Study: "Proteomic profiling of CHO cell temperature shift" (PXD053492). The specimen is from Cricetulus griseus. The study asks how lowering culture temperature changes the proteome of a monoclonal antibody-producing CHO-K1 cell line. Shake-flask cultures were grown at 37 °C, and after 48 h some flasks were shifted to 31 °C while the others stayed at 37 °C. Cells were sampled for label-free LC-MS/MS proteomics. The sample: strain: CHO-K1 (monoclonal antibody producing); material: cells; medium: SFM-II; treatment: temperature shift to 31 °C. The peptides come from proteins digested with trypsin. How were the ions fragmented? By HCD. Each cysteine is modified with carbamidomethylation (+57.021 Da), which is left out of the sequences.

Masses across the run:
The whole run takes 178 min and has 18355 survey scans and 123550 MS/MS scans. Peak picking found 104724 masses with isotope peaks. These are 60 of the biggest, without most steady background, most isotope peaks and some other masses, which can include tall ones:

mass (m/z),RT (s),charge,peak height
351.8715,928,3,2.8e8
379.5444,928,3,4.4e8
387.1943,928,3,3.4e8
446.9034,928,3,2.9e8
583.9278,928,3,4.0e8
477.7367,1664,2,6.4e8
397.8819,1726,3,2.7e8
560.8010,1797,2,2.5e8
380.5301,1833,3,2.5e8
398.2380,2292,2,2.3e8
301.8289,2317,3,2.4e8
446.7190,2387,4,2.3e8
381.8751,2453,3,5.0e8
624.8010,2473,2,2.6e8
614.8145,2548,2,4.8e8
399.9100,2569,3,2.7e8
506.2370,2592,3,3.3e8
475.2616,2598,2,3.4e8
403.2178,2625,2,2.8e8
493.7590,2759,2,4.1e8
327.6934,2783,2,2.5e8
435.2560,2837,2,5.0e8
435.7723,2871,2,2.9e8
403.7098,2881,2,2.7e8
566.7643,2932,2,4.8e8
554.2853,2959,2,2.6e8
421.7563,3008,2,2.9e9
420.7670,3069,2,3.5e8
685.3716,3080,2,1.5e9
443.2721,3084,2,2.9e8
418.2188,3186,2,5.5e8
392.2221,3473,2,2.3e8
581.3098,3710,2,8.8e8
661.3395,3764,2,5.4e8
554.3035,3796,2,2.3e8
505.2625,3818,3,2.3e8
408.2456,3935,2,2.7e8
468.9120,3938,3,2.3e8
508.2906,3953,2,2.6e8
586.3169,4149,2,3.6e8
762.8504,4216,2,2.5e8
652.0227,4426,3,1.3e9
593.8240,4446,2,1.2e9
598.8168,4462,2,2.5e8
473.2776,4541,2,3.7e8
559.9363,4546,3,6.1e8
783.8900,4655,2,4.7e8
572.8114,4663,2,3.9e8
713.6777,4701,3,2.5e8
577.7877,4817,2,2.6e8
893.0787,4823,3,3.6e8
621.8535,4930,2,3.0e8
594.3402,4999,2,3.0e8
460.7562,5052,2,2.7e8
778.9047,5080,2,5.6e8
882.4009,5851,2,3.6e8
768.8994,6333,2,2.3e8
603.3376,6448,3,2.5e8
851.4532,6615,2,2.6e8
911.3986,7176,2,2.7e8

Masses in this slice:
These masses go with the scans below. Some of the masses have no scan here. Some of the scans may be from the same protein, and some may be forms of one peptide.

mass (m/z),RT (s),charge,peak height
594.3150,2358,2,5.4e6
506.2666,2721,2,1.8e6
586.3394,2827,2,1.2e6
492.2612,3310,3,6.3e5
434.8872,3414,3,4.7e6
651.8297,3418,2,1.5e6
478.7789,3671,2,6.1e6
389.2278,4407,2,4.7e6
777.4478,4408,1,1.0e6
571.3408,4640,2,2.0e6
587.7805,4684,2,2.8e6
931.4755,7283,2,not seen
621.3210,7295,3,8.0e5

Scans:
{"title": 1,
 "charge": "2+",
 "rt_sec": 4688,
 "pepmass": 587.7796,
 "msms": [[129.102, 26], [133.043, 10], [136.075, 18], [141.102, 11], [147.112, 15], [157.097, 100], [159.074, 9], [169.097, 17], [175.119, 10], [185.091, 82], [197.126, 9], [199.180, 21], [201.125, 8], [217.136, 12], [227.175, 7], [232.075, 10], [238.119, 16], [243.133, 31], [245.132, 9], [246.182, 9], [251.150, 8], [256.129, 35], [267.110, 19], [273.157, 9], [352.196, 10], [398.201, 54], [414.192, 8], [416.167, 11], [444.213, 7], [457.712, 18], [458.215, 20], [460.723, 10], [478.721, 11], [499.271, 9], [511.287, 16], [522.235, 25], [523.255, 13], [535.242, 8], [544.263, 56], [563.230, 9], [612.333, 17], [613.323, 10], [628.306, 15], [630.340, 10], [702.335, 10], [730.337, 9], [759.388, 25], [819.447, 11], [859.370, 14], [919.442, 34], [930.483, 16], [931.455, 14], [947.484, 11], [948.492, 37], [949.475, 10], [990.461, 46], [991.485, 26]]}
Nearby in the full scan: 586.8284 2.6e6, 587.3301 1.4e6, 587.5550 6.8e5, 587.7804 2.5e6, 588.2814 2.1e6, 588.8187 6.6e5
Fragment annotation: 398.201 [y3 +HEL], 511.287 [y4 +L], 612.333 [y5 +T], 919.442 [y7 +CF], 990.461 [y8 +A], 544.263 [y9^2+ +P], 185.091 [b2 +SP], 256.129 [b3 +A], 416.167 [b4 +C], 563.230 [b5 +F], 457.712 [b8^2+ +TLH], 522.235 [b9^2+ +E], 243.133 [y2-18], 238.119 [b3-18], 157.097 [a2], 141.102 [int. PA-28], 169.097 [int. PA], 232.075 [int. AC], 251.150 [int. LH], 267.110 [int. HE], 352.196 [int. TLH], 133.043 [Imm-C(cam)], 458.215 [b8^2+ isotope]
What it could be:
1. SPACFTLHEL (prob. 99%)
Source protein: Ran GTPase-activating protein 1 (Rangap1, A0A9J7FLS2)

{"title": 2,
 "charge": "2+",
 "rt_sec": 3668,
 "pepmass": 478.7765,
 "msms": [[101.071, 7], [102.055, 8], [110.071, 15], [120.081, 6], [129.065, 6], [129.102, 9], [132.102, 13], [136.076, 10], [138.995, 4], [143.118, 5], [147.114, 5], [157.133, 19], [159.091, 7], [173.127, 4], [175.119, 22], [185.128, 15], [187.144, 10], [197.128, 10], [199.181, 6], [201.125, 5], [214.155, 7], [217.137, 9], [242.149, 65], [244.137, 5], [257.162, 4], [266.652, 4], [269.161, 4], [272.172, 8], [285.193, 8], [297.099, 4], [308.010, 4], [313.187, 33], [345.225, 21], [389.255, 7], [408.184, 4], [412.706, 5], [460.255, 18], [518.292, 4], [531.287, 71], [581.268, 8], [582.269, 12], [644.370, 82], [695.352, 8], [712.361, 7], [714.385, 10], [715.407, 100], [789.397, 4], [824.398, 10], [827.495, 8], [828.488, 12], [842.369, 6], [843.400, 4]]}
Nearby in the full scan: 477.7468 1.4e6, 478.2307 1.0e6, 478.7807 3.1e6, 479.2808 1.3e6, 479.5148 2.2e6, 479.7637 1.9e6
Fragment annotation: 175.119 [y1 +R], 345.225 [y3 +AV], 460.255 [y4 +D], 531.287 [y5 +A], 644.370 [y6 +I], 715.407 [y7 +A], 828.488 [y8 +I], 129.065 [b2 +GA], 242.149 [b3 +I], 313.187 [b4 +A], 257.162 [y2-17], 101.071 [a2], 214.155 [a3], 285.193 [a4], 157.133 [int. AI-28], 185.128 [int. AI]
What it could be:
1. GAIAIADAVR (prob. 99%)
Source protein: Ran GTPase-activating protein 1 (Rangap1, A0A9J7FLS2)

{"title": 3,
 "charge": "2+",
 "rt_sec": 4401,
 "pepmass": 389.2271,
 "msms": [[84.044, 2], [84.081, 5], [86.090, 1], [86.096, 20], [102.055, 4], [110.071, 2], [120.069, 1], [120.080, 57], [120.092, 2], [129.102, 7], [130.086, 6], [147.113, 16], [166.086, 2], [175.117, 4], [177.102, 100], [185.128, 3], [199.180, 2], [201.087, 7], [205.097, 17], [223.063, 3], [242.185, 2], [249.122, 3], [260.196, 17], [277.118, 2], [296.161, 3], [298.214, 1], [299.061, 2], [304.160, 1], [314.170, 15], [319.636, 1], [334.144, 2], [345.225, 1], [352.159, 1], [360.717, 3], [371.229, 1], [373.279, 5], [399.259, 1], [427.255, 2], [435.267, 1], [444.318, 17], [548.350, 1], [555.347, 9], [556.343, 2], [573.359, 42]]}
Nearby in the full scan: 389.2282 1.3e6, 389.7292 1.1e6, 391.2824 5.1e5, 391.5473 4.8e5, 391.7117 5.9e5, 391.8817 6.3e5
Fragment annotation: 147.113 [y1 +K], 260.196 [y2 +L], 373.279 [y3 +L], 444.318 [y4 +A], 573.359 [y5 +E], 360.717 [y6^2+ +F], 205.097 [b2 +GF], 129.102 [y1-18], 130.086 [y1-17], 242.185 [y2-18], 555.347 [y5-18], 177.102 [a2], 185.128 [int. AL], 201.087 [int. EA], 249.122 [int. FE-28], 277.118 [int. FE], 296.161 [int. EAL-18], 298.214 [int. ALL], 314.170 [int. EAL], 427.255 [int. EALL], 84.044 [Imm-E-18], 84.081 [Imm-K-17], 86.096 [Imm-L/I], 102.055 [Imm-E], 120.080 [Imm-F]
What it could be:
1. GFEALLK (prob. 99%)
Source protein: Ran GTPase-activating protein 1 (Rangap1, A0A9J7FLS2)

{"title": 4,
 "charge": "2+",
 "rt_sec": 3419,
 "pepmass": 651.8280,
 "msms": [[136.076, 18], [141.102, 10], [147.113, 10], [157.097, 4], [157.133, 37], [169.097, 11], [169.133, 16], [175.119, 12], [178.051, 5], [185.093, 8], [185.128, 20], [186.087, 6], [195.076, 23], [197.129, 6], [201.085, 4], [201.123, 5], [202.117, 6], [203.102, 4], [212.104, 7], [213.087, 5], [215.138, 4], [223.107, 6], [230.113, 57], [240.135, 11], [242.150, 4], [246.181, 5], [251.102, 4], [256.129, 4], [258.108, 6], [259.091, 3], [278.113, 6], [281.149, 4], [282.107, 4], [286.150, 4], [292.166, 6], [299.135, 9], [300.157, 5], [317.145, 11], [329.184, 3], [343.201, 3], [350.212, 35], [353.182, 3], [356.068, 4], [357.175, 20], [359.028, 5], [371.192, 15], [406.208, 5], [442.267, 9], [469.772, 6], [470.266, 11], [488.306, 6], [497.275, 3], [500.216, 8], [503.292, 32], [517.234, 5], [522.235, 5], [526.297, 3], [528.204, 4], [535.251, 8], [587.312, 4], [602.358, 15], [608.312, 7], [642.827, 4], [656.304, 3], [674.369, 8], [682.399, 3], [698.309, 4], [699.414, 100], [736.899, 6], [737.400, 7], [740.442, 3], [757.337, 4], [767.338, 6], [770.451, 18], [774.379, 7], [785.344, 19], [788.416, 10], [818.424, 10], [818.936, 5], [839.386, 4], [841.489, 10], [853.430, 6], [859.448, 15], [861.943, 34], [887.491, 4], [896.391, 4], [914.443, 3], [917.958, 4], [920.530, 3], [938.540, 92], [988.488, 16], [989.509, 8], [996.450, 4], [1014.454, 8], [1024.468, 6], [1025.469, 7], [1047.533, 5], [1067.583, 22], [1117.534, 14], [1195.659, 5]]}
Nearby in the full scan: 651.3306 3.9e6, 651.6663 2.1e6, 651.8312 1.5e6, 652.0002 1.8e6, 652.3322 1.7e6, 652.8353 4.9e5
Against scan 1, this peptide measures about 128.10 Da heavier. Recurring here: scan 1's b2, b3 and b9^2+. Shifted by that mass, divided by the ion's charge: scan 1's y3 to 526.297 (y4 here), y7 to 1047.533 (y8 here), y9^2+ to 608.312 (y10^2+ here).
Fragment annotation: 147.113 [y1 +K], 526.297 [y4 +HEL], 887.491 [y7 +FTL], 1047.533 [y8 +C], 608.312 [y10^2+ +PA], 185.093 [b2 +SP], 256.129 [b3 +A], 522.235 [b9^2+], 157.097 [a2], 642.827 [prec-18^2+]
What it could be:
1. SPACFTLHELK (prob. 85%)
Source protein: Ran GTPase-activating protein 1 (Rangap1, A0A9J7FLS2)

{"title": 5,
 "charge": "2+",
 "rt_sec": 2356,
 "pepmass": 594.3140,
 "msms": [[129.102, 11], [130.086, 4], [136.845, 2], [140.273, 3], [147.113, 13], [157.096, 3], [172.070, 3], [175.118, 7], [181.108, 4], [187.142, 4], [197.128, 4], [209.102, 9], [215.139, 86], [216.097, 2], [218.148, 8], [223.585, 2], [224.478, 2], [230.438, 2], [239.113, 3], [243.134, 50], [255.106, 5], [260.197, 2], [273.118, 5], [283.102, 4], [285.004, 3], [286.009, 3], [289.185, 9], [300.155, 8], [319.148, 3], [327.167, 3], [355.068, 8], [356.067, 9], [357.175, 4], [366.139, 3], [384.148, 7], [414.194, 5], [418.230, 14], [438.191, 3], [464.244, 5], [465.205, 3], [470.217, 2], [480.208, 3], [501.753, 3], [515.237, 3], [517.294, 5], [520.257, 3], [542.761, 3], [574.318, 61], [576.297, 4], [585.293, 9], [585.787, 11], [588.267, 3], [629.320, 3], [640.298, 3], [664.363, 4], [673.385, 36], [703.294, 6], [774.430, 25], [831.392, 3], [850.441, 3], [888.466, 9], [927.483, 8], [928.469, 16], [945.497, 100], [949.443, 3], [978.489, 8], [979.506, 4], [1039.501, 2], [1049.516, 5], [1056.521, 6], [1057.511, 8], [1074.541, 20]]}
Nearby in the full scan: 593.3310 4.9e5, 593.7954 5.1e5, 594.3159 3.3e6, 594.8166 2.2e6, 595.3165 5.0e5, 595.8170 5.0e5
Fragment annotation: 147.113 [y1 +K], 218.148 [y2 +A], 289.185 [y3 +A], 418.230 [y4 +E], 517.294 [y5 +V], 574.318 [y6 +G], 673.385 [y7 +V], 774.430 [y8 +T], 888.466 [y9 +N], 945.497 [y10 +G], 1074.541 [y11 +E], 243.134 [b2 +LE], 300.155 [b3 +G], 414.194 [b4 +N], 515.237 [b5 +T], 129.102 [y1-18], 130.086 [y1-17], 927.483 [y10-18], 928.469 [y10-17], 464.244 [y10-18^2+], 1056.521 [y11-18], 1057.511 [y11-17], 215.139 [a2], 157.096 [int. VG], 172.070 [int. GN], 216.097 [int. NT], 255.106 [int. GNT-18], 273.118 [int. GNT], 357.175 [int. GVEA]
What it could be:
1. LEGNTVGVEAAK (prob. 99%)
Source protein: Ran GTPase-activating protein 1 (Rangap1, A0A9J7FLS2)

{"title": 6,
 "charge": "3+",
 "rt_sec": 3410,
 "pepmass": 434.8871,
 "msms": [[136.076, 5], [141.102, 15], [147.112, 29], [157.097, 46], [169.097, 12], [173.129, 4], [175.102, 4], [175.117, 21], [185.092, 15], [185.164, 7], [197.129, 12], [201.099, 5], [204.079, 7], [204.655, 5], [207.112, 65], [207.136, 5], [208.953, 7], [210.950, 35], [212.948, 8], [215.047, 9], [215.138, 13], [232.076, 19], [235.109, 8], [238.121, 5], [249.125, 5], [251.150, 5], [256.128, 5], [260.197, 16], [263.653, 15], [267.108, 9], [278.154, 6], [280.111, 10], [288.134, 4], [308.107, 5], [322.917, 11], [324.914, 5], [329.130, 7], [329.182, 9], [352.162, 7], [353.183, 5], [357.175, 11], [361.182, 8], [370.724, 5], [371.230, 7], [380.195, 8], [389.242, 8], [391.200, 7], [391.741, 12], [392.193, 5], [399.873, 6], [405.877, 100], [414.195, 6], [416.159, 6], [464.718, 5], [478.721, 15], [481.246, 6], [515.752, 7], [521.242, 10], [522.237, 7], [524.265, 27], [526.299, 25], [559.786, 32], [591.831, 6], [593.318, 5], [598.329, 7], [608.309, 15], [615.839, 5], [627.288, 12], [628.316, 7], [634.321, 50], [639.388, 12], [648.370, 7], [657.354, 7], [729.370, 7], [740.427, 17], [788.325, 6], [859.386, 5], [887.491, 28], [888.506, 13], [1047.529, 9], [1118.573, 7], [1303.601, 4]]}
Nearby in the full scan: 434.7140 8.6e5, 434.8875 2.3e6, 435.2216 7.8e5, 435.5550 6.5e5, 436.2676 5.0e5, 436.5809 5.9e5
The same neutral mass as scan 4, in a different charge state and at about the same time. Shared peaks include scan 4's b2, b3, b9^2+, y1, y4, y7, y8 and y10^2+.
Fragment annotation: 147.112 [y1 +K], 260.197 [y2 +L], 389.242 [y3 +E], 526.299 [y4 +H], 263.653 [y4^2+], 639.388 [y5 +L], 740.427 [y6 +T], 370.724 [y6^2+], 887.491 [y7 +F], 1047.529 [y8 +C], 524.265 [y8^2+], 1118.573 [y9 +A], 559.786 [y9^2+], 608.309 [y10^2+ +P], 405.877 [y10^3+], 185.092 [b2 +SP], 256.128 [b3 +A], 416.159 [b4 +C], 522.237 [b9^2+], 371.230 [y3-18], 515.752 [y8-17^2+], 238.121 [b3-18], 157.097 [a2], 329.130 [int. PAC], 380.195 [int. LHE]
What it could be:
1. SPACFTLHELK (prob. 99%)
Source protein: Ran GTPase-activating protein 1 (Rangap1, A0A9J7FLS2)

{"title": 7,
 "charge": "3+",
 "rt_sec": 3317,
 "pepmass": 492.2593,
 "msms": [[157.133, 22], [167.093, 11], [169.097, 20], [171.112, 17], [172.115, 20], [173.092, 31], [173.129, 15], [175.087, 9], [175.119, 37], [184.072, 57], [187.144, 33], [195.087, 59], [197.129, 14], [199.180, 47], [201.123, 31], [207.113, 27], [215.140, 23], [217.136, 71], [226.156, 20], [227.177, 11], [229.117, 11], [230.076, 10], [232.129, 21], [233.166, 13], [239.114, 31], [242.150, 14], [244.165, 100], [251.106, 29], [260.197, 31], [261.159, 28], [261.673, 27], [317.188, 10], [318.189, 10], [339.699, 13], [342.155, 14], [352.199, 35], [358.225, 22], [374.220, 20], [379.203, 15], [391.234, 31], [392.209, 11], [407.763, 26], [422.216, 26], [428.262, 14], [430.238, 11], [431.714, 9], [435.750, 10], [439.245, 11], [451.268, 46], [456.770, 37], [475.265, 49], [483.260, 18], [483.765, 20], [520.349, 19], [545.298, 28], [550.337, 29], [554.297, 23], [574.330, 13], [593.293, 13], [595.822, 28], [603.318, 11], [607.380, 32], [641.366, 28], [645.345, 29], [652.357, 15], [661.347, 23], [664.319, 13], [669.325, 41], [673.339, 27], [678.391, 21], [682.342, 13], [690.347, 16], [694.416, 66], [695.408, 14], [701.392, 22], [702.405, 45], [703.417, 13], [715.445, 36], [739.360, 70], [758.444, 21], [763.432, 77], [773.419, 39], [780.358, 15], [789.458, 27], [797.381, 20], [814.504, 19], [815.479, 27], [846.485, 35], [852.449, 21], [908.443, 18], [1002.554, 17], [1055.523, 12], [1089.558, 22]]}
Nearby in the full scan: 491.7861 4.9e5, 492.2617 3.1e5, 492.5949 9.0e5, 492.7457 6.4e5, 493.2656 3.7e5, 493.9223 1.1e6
Fragment annotation: 244.165 [y2 +PK], 391.234 [y3 +F], 554.297 [y4 +Y], 669.325 [y5 +D], 797.381 [y6 +Q], 215.140 [b2 +LT], 352.199 [b3 +H], 451.268 [b4 +V], 550.337 [b5 +V], 678.391 [b6 +Q], 339.699 [b6^2+], 226.156 [y2-18], 780.358 [y6-17], 197.129 [b2-18], 187.144 [a2]
What it could be:
1. LTHVVQQDYFPK (prob. 99%)
Source protein: Ran GTPase-activating protein 1 (Rangap1, A0A9J7FLS2)

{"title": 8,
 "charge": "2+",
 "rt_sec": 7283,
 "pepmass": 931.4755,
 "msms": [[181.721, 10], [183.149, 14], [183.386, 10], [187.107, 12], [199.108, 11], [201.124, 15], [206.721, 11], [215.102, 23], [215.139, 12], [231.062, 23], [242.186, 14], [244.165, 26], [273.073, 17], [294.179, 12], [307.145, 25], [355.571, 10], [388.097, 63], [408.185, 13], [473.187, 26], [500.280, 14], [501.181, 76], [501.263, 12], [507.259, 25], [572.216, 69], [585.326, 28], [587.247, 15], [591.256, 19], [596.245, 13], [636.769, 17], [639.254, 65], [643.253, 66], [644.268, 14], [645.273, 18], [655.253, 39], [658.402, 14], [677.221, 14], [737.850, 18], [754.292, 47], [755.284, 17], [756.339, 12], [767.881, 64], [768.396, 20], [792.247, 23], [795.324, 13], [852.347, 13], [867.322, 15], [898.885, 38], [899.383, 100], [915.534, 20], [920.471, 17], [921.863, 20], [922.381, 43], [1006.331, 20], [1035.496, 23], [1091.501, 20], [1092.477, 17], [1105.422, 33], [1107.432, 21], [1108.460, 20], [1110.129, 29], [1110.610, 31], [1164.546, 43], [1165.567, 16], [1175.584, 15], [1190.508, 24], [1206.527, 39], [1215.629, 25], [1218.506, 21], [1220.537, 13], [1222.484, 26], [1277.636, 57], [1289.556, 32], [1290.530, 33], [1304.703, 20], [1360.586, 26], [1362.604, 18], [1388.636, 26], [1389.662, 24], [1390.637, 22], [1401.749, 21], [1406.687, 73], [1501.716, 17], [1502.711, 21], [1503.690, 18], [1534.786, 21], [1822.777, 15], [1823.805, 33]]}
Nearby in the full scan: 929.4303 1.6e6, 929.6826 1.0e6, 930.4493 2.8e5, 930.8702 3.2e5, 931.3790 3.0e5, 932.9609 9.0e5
Fragment annotation: 920.471 [y8], 1035.496 [y9 +D], 1164.546 [y10 +E], 1277.636 [y11 +I], 1406.687 [y12 +E], 1534.786 [y13 +K], 767.881 [y13^2+], 215.102 [b2 +DV], 585.326 [b5 +IKE], 1389.662 [y12-17], 187.107 [a2]
What it could be:
1. DVIKEIEDFDGLEALR (prob. 90%)
Source protein: Ran GTPase-activating protein 1 (Rangap1, A0A9J7FLS2)

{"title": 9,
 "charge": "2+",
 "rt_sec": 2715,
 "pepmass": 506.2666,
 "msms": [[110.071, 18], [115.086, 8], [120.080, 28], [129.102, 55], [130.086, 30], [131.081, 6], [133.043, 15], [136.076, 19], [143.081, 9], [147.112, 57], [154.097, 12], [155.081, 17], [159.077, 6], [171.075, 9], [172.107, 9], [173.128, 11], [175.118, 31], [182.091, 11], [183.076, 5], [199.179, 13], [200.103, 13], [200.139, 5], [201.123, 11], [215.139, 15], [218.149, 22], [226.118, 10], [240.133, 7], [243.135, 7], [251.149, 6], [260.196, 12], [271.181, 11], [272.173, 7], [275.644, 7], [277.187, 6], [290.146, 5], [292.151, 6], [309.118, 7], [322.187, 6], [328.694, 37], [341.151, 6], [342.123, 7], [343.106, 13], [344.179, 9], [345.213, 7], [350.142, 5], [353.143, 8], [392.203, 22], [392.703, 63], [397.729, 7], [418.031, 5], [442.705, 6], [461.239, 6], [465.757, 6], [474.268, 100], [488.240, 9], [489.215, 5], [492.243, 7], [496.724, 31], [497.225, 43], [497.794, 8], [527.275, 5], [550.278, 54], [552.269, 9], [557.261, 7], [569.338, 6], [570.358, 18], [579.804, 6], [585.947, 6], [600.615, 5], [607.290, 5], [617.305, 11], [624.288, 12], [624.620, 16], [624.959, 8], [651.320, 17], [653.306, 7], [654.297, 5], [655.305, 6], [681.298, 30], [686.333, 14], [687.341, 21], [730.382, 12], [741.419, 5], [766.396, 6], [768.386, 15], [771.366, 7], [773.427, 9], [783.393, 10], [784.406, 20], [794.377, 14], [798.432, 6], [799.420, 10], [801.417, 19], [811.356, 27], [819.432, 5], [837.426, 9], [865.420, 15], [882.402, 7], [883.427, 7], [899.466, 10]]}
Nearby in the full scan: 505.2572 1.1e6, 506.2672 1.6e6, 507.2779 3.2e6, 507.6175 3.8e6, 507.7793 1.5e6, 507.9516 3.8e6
Fragment annotation: none made
What it could be: no peptide assigned

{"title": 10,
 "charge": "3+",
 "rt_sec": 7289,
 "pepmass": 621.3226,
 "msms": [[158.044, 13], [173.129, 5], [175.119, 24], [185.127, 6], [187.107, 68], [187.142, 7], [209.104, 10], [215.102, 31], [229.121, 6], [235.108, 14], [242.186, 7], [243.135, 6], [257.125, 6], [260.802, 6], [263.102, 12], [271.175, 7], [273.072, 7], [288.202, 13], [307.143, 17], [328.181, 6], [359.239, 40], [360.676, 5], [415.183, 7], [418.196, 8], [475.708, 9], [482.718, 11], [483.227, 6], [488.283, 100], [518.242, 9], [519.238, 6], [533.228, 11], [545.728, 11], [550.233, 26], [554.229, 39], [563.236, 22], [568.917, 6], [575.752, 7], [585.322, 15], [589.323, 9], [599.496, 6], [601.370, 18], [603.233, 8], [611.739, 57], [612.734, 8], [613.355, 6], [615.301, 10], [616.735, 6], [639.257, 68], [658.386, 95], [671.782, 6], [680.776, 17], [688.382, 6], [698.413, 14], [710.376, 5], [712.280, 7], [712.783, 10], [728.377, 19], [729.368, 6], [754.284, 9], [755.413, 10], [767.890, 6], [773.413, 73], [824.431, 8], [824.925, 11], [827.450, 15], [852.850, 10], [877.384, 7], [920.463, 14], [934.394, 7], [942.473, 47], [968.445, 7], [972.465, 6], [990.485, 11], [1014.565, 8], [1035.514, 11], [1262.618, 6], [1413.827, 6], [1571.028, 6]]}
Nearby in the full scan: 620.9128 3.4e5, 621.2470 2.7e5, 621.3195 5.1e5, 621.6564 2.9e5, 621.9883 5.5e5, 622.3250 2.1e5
The same neutral mass as scan 8, at another charge and at about the same time. Shared peaks include that scan's b2, b5, y9 and y13^2+.
Fragment annotation: 175.119 [y1 +R], 288.202 [y2 +L], 359.239 [y3 +A], 488.283 [y4 +E], 601.370 [y5 +L], 658.386 [y6 +G], 773.413 [y7 +D], 1035.514 [y9 +DF], 767.890 [y13^2+], 824.431 [y14^2+ +I], 215.102 [b2 +DV], 585.322 [b5 +IKE], 698.413 [b6 +I], 827.450 [b7 +E], 942.473 [b8 +D], 271.175 [y2-17], 187.107 [a2], 185.127 [int. AL], 235.108 [int. DF-28], 242.186 [int. IK], 243.135 [int. EI], 263.102 [int. DF], 415.183 [int. DGLE], 824.925 [y14^2+ isotope]
What it could be:
1. DVIKEIEDFDGLEALR (prob. 99%)
Source protein: Ran GTPase-activating protein 1 (Rangap1, A0A9J7FLS2)

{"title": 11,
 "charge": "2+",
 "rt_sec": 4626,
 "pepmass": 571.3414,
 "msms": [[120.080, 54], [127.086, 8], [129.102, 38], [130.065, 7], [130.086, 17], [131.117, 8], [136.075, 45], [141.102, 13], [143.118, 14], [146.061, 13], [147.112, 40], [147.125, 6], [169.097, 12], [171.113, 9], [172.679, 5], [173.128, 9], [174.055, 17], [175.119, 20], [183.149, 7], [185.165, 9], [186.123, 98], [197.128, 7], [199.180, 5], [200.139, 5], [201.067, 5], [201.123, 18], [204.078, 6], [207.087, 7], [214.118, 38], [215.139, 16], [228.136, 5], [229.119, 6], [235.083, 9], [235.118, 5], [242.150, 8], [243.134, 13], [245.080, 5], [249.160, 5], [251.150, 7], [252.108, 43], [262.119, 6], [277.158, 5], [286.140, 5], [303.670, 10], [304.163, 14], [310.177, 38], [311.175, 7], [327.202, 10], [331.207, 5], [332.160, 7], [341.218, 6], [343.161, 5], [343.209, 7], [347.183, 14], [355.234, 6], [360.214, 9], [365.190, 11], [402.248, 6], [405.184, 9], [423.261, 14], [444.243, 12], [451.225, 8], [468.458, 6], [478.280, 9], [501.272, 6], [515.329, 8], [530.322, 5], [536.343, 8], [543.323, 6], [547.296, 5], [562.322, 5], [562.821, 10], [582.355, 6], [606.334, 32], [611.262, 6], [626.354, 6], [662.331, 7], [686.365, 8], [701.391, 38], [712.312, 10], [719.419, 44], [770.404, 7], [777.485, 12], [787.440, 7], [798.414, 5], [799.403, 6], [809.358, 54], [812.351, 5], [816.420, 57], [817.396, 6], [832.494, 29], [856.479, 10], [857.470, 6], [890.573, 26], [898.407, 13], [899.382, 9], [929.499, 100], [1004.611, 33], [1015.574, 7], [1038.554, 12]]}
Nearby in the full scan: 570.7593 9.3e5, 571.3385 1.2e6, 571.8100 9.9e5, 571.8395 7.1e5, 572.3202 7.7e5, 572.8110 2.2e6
Fragment annotation: 147.112 [y1 +K], 310.177 [y2 +Y], 423.261 [y3 +L], 536.343 [y4 +I], 777.485 [y6 +LQ], 890.573 [y7 +L], 1004.611 [y8 +N], 252.108 [b2 +HN], 365.190 [b3 +L], 478.280 [b4 +L], 606.334 [b5 +Q], 303.670 [b5^2+], 719.419 [b6 +I], 360.214 [b6^2+], 832.494 [b7 +L], 129.102 [y1-18], 130.086 [y1-17], 235.083 [b2-17], 347.183 [b3-18], 562.821 [prec-17^2+], 341.218 [int. NLL], 355.234 [int. LLQ], 136.075 [Imm-Y]
What it could be:
1. HNLLQILYK (prob. 99%)
Source protein: Ran GTPase-activating protein 1 (Rangap1, A0A9J7FLS2)

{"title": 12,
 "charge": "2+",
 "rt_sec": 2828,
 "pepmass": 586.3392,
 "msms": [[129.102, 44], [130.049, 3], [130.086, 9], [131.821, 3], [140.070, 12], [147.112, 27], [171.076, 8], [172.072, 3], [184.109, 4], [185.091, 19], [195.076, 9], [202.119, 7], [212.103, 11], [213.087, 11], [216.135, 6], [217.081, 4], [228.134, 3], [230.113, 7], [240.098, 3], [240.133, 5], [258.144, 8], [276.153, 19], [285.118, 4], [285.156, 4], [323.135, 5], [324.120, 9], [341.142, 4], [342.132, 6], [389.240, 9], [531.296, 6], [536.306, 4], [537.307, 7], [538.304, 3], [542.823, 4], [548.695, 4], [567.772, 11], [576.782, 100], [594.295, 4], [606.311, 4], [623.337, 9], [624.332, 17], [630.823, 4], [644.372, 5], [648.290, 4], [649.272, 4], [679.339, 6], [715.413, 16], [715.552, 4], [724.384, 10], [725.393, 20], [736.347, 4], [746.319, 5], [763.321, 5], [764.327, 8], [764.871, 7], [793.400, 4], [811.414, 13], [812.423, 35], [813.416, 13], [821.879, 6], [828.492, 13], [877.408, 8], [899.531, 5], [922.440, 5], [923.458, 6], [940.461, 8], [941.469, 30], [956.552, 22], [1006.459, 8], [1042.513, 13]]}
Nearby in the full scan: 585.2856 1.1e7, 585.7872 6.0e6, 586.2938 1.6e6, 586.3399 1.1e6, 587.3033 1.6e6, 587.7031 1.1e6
Relative to scan 2, the neutral mass is about 215.13 Da heavier. The peaks in common include scan 2's y5, y6, y7 and y8.
Fragment annotation: 531.296 [y5], 644.372 [y6 +I], 715.413 [y7 +A], 828.492 [y8 +I], 899.531 [y9 +A], 956.552 [y10 +G], 542.823 [y11^2+ +K], 216.135 [b2 +SK]
What it could be:
1. SKGAIAIADAVR (prob. 90%)
Source protein: Ran GTPase-activating protein 1 (Rangap1, A0A9J7FLS2)
Likely interfering peptide: QTESTSFLEK (2+), giving 147.112 [y1], 230.113 [b2], 276.153 [y2], 389.240 [y3], 536.306 [y4], 623.337 [y5], 724.384 [y6], 940.461 [y8]

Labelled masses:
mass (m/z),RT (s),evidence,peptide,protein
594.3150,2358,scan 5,LEGNTVGVEAAK,Rangap1
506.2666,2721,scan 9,unknown,-
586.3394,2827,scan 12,SKGAIAIADAVR,Rangap1
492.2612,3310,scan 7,LTHVVQQDYFPK,Rangap1
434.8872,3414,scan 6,SPACFTLHELK,Rangap1
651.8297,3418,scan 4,SPACFTLHELK,Rangap1
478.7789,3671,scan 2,GAIAIADAVR,Rangap1
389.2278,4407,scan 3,GFEALLK,Rangap1
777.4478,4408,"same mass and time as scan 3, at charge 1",GFEALLK,Rangap1
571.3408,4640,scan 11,HNLLQILYK,Rangap1
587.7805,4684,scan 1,SPACFTLHEL,Rangap1
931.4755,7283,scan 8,DVIKEIEDFDGLEALR,Rangap1
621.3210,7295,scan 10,DVIKEIEDFDGLEALR,Rangap1

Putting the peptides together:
- Scans 1, 2, 3, 4, 5, 6, 7, 8, 10, 11 and 12: 9 peptides of Ran GTPase-activating protein 1 (Rangap1, A0A9J7FLS2). These scans cover residues 40-67, 131-148, 278-289, 541-552 and 577-585 of its 586 residues.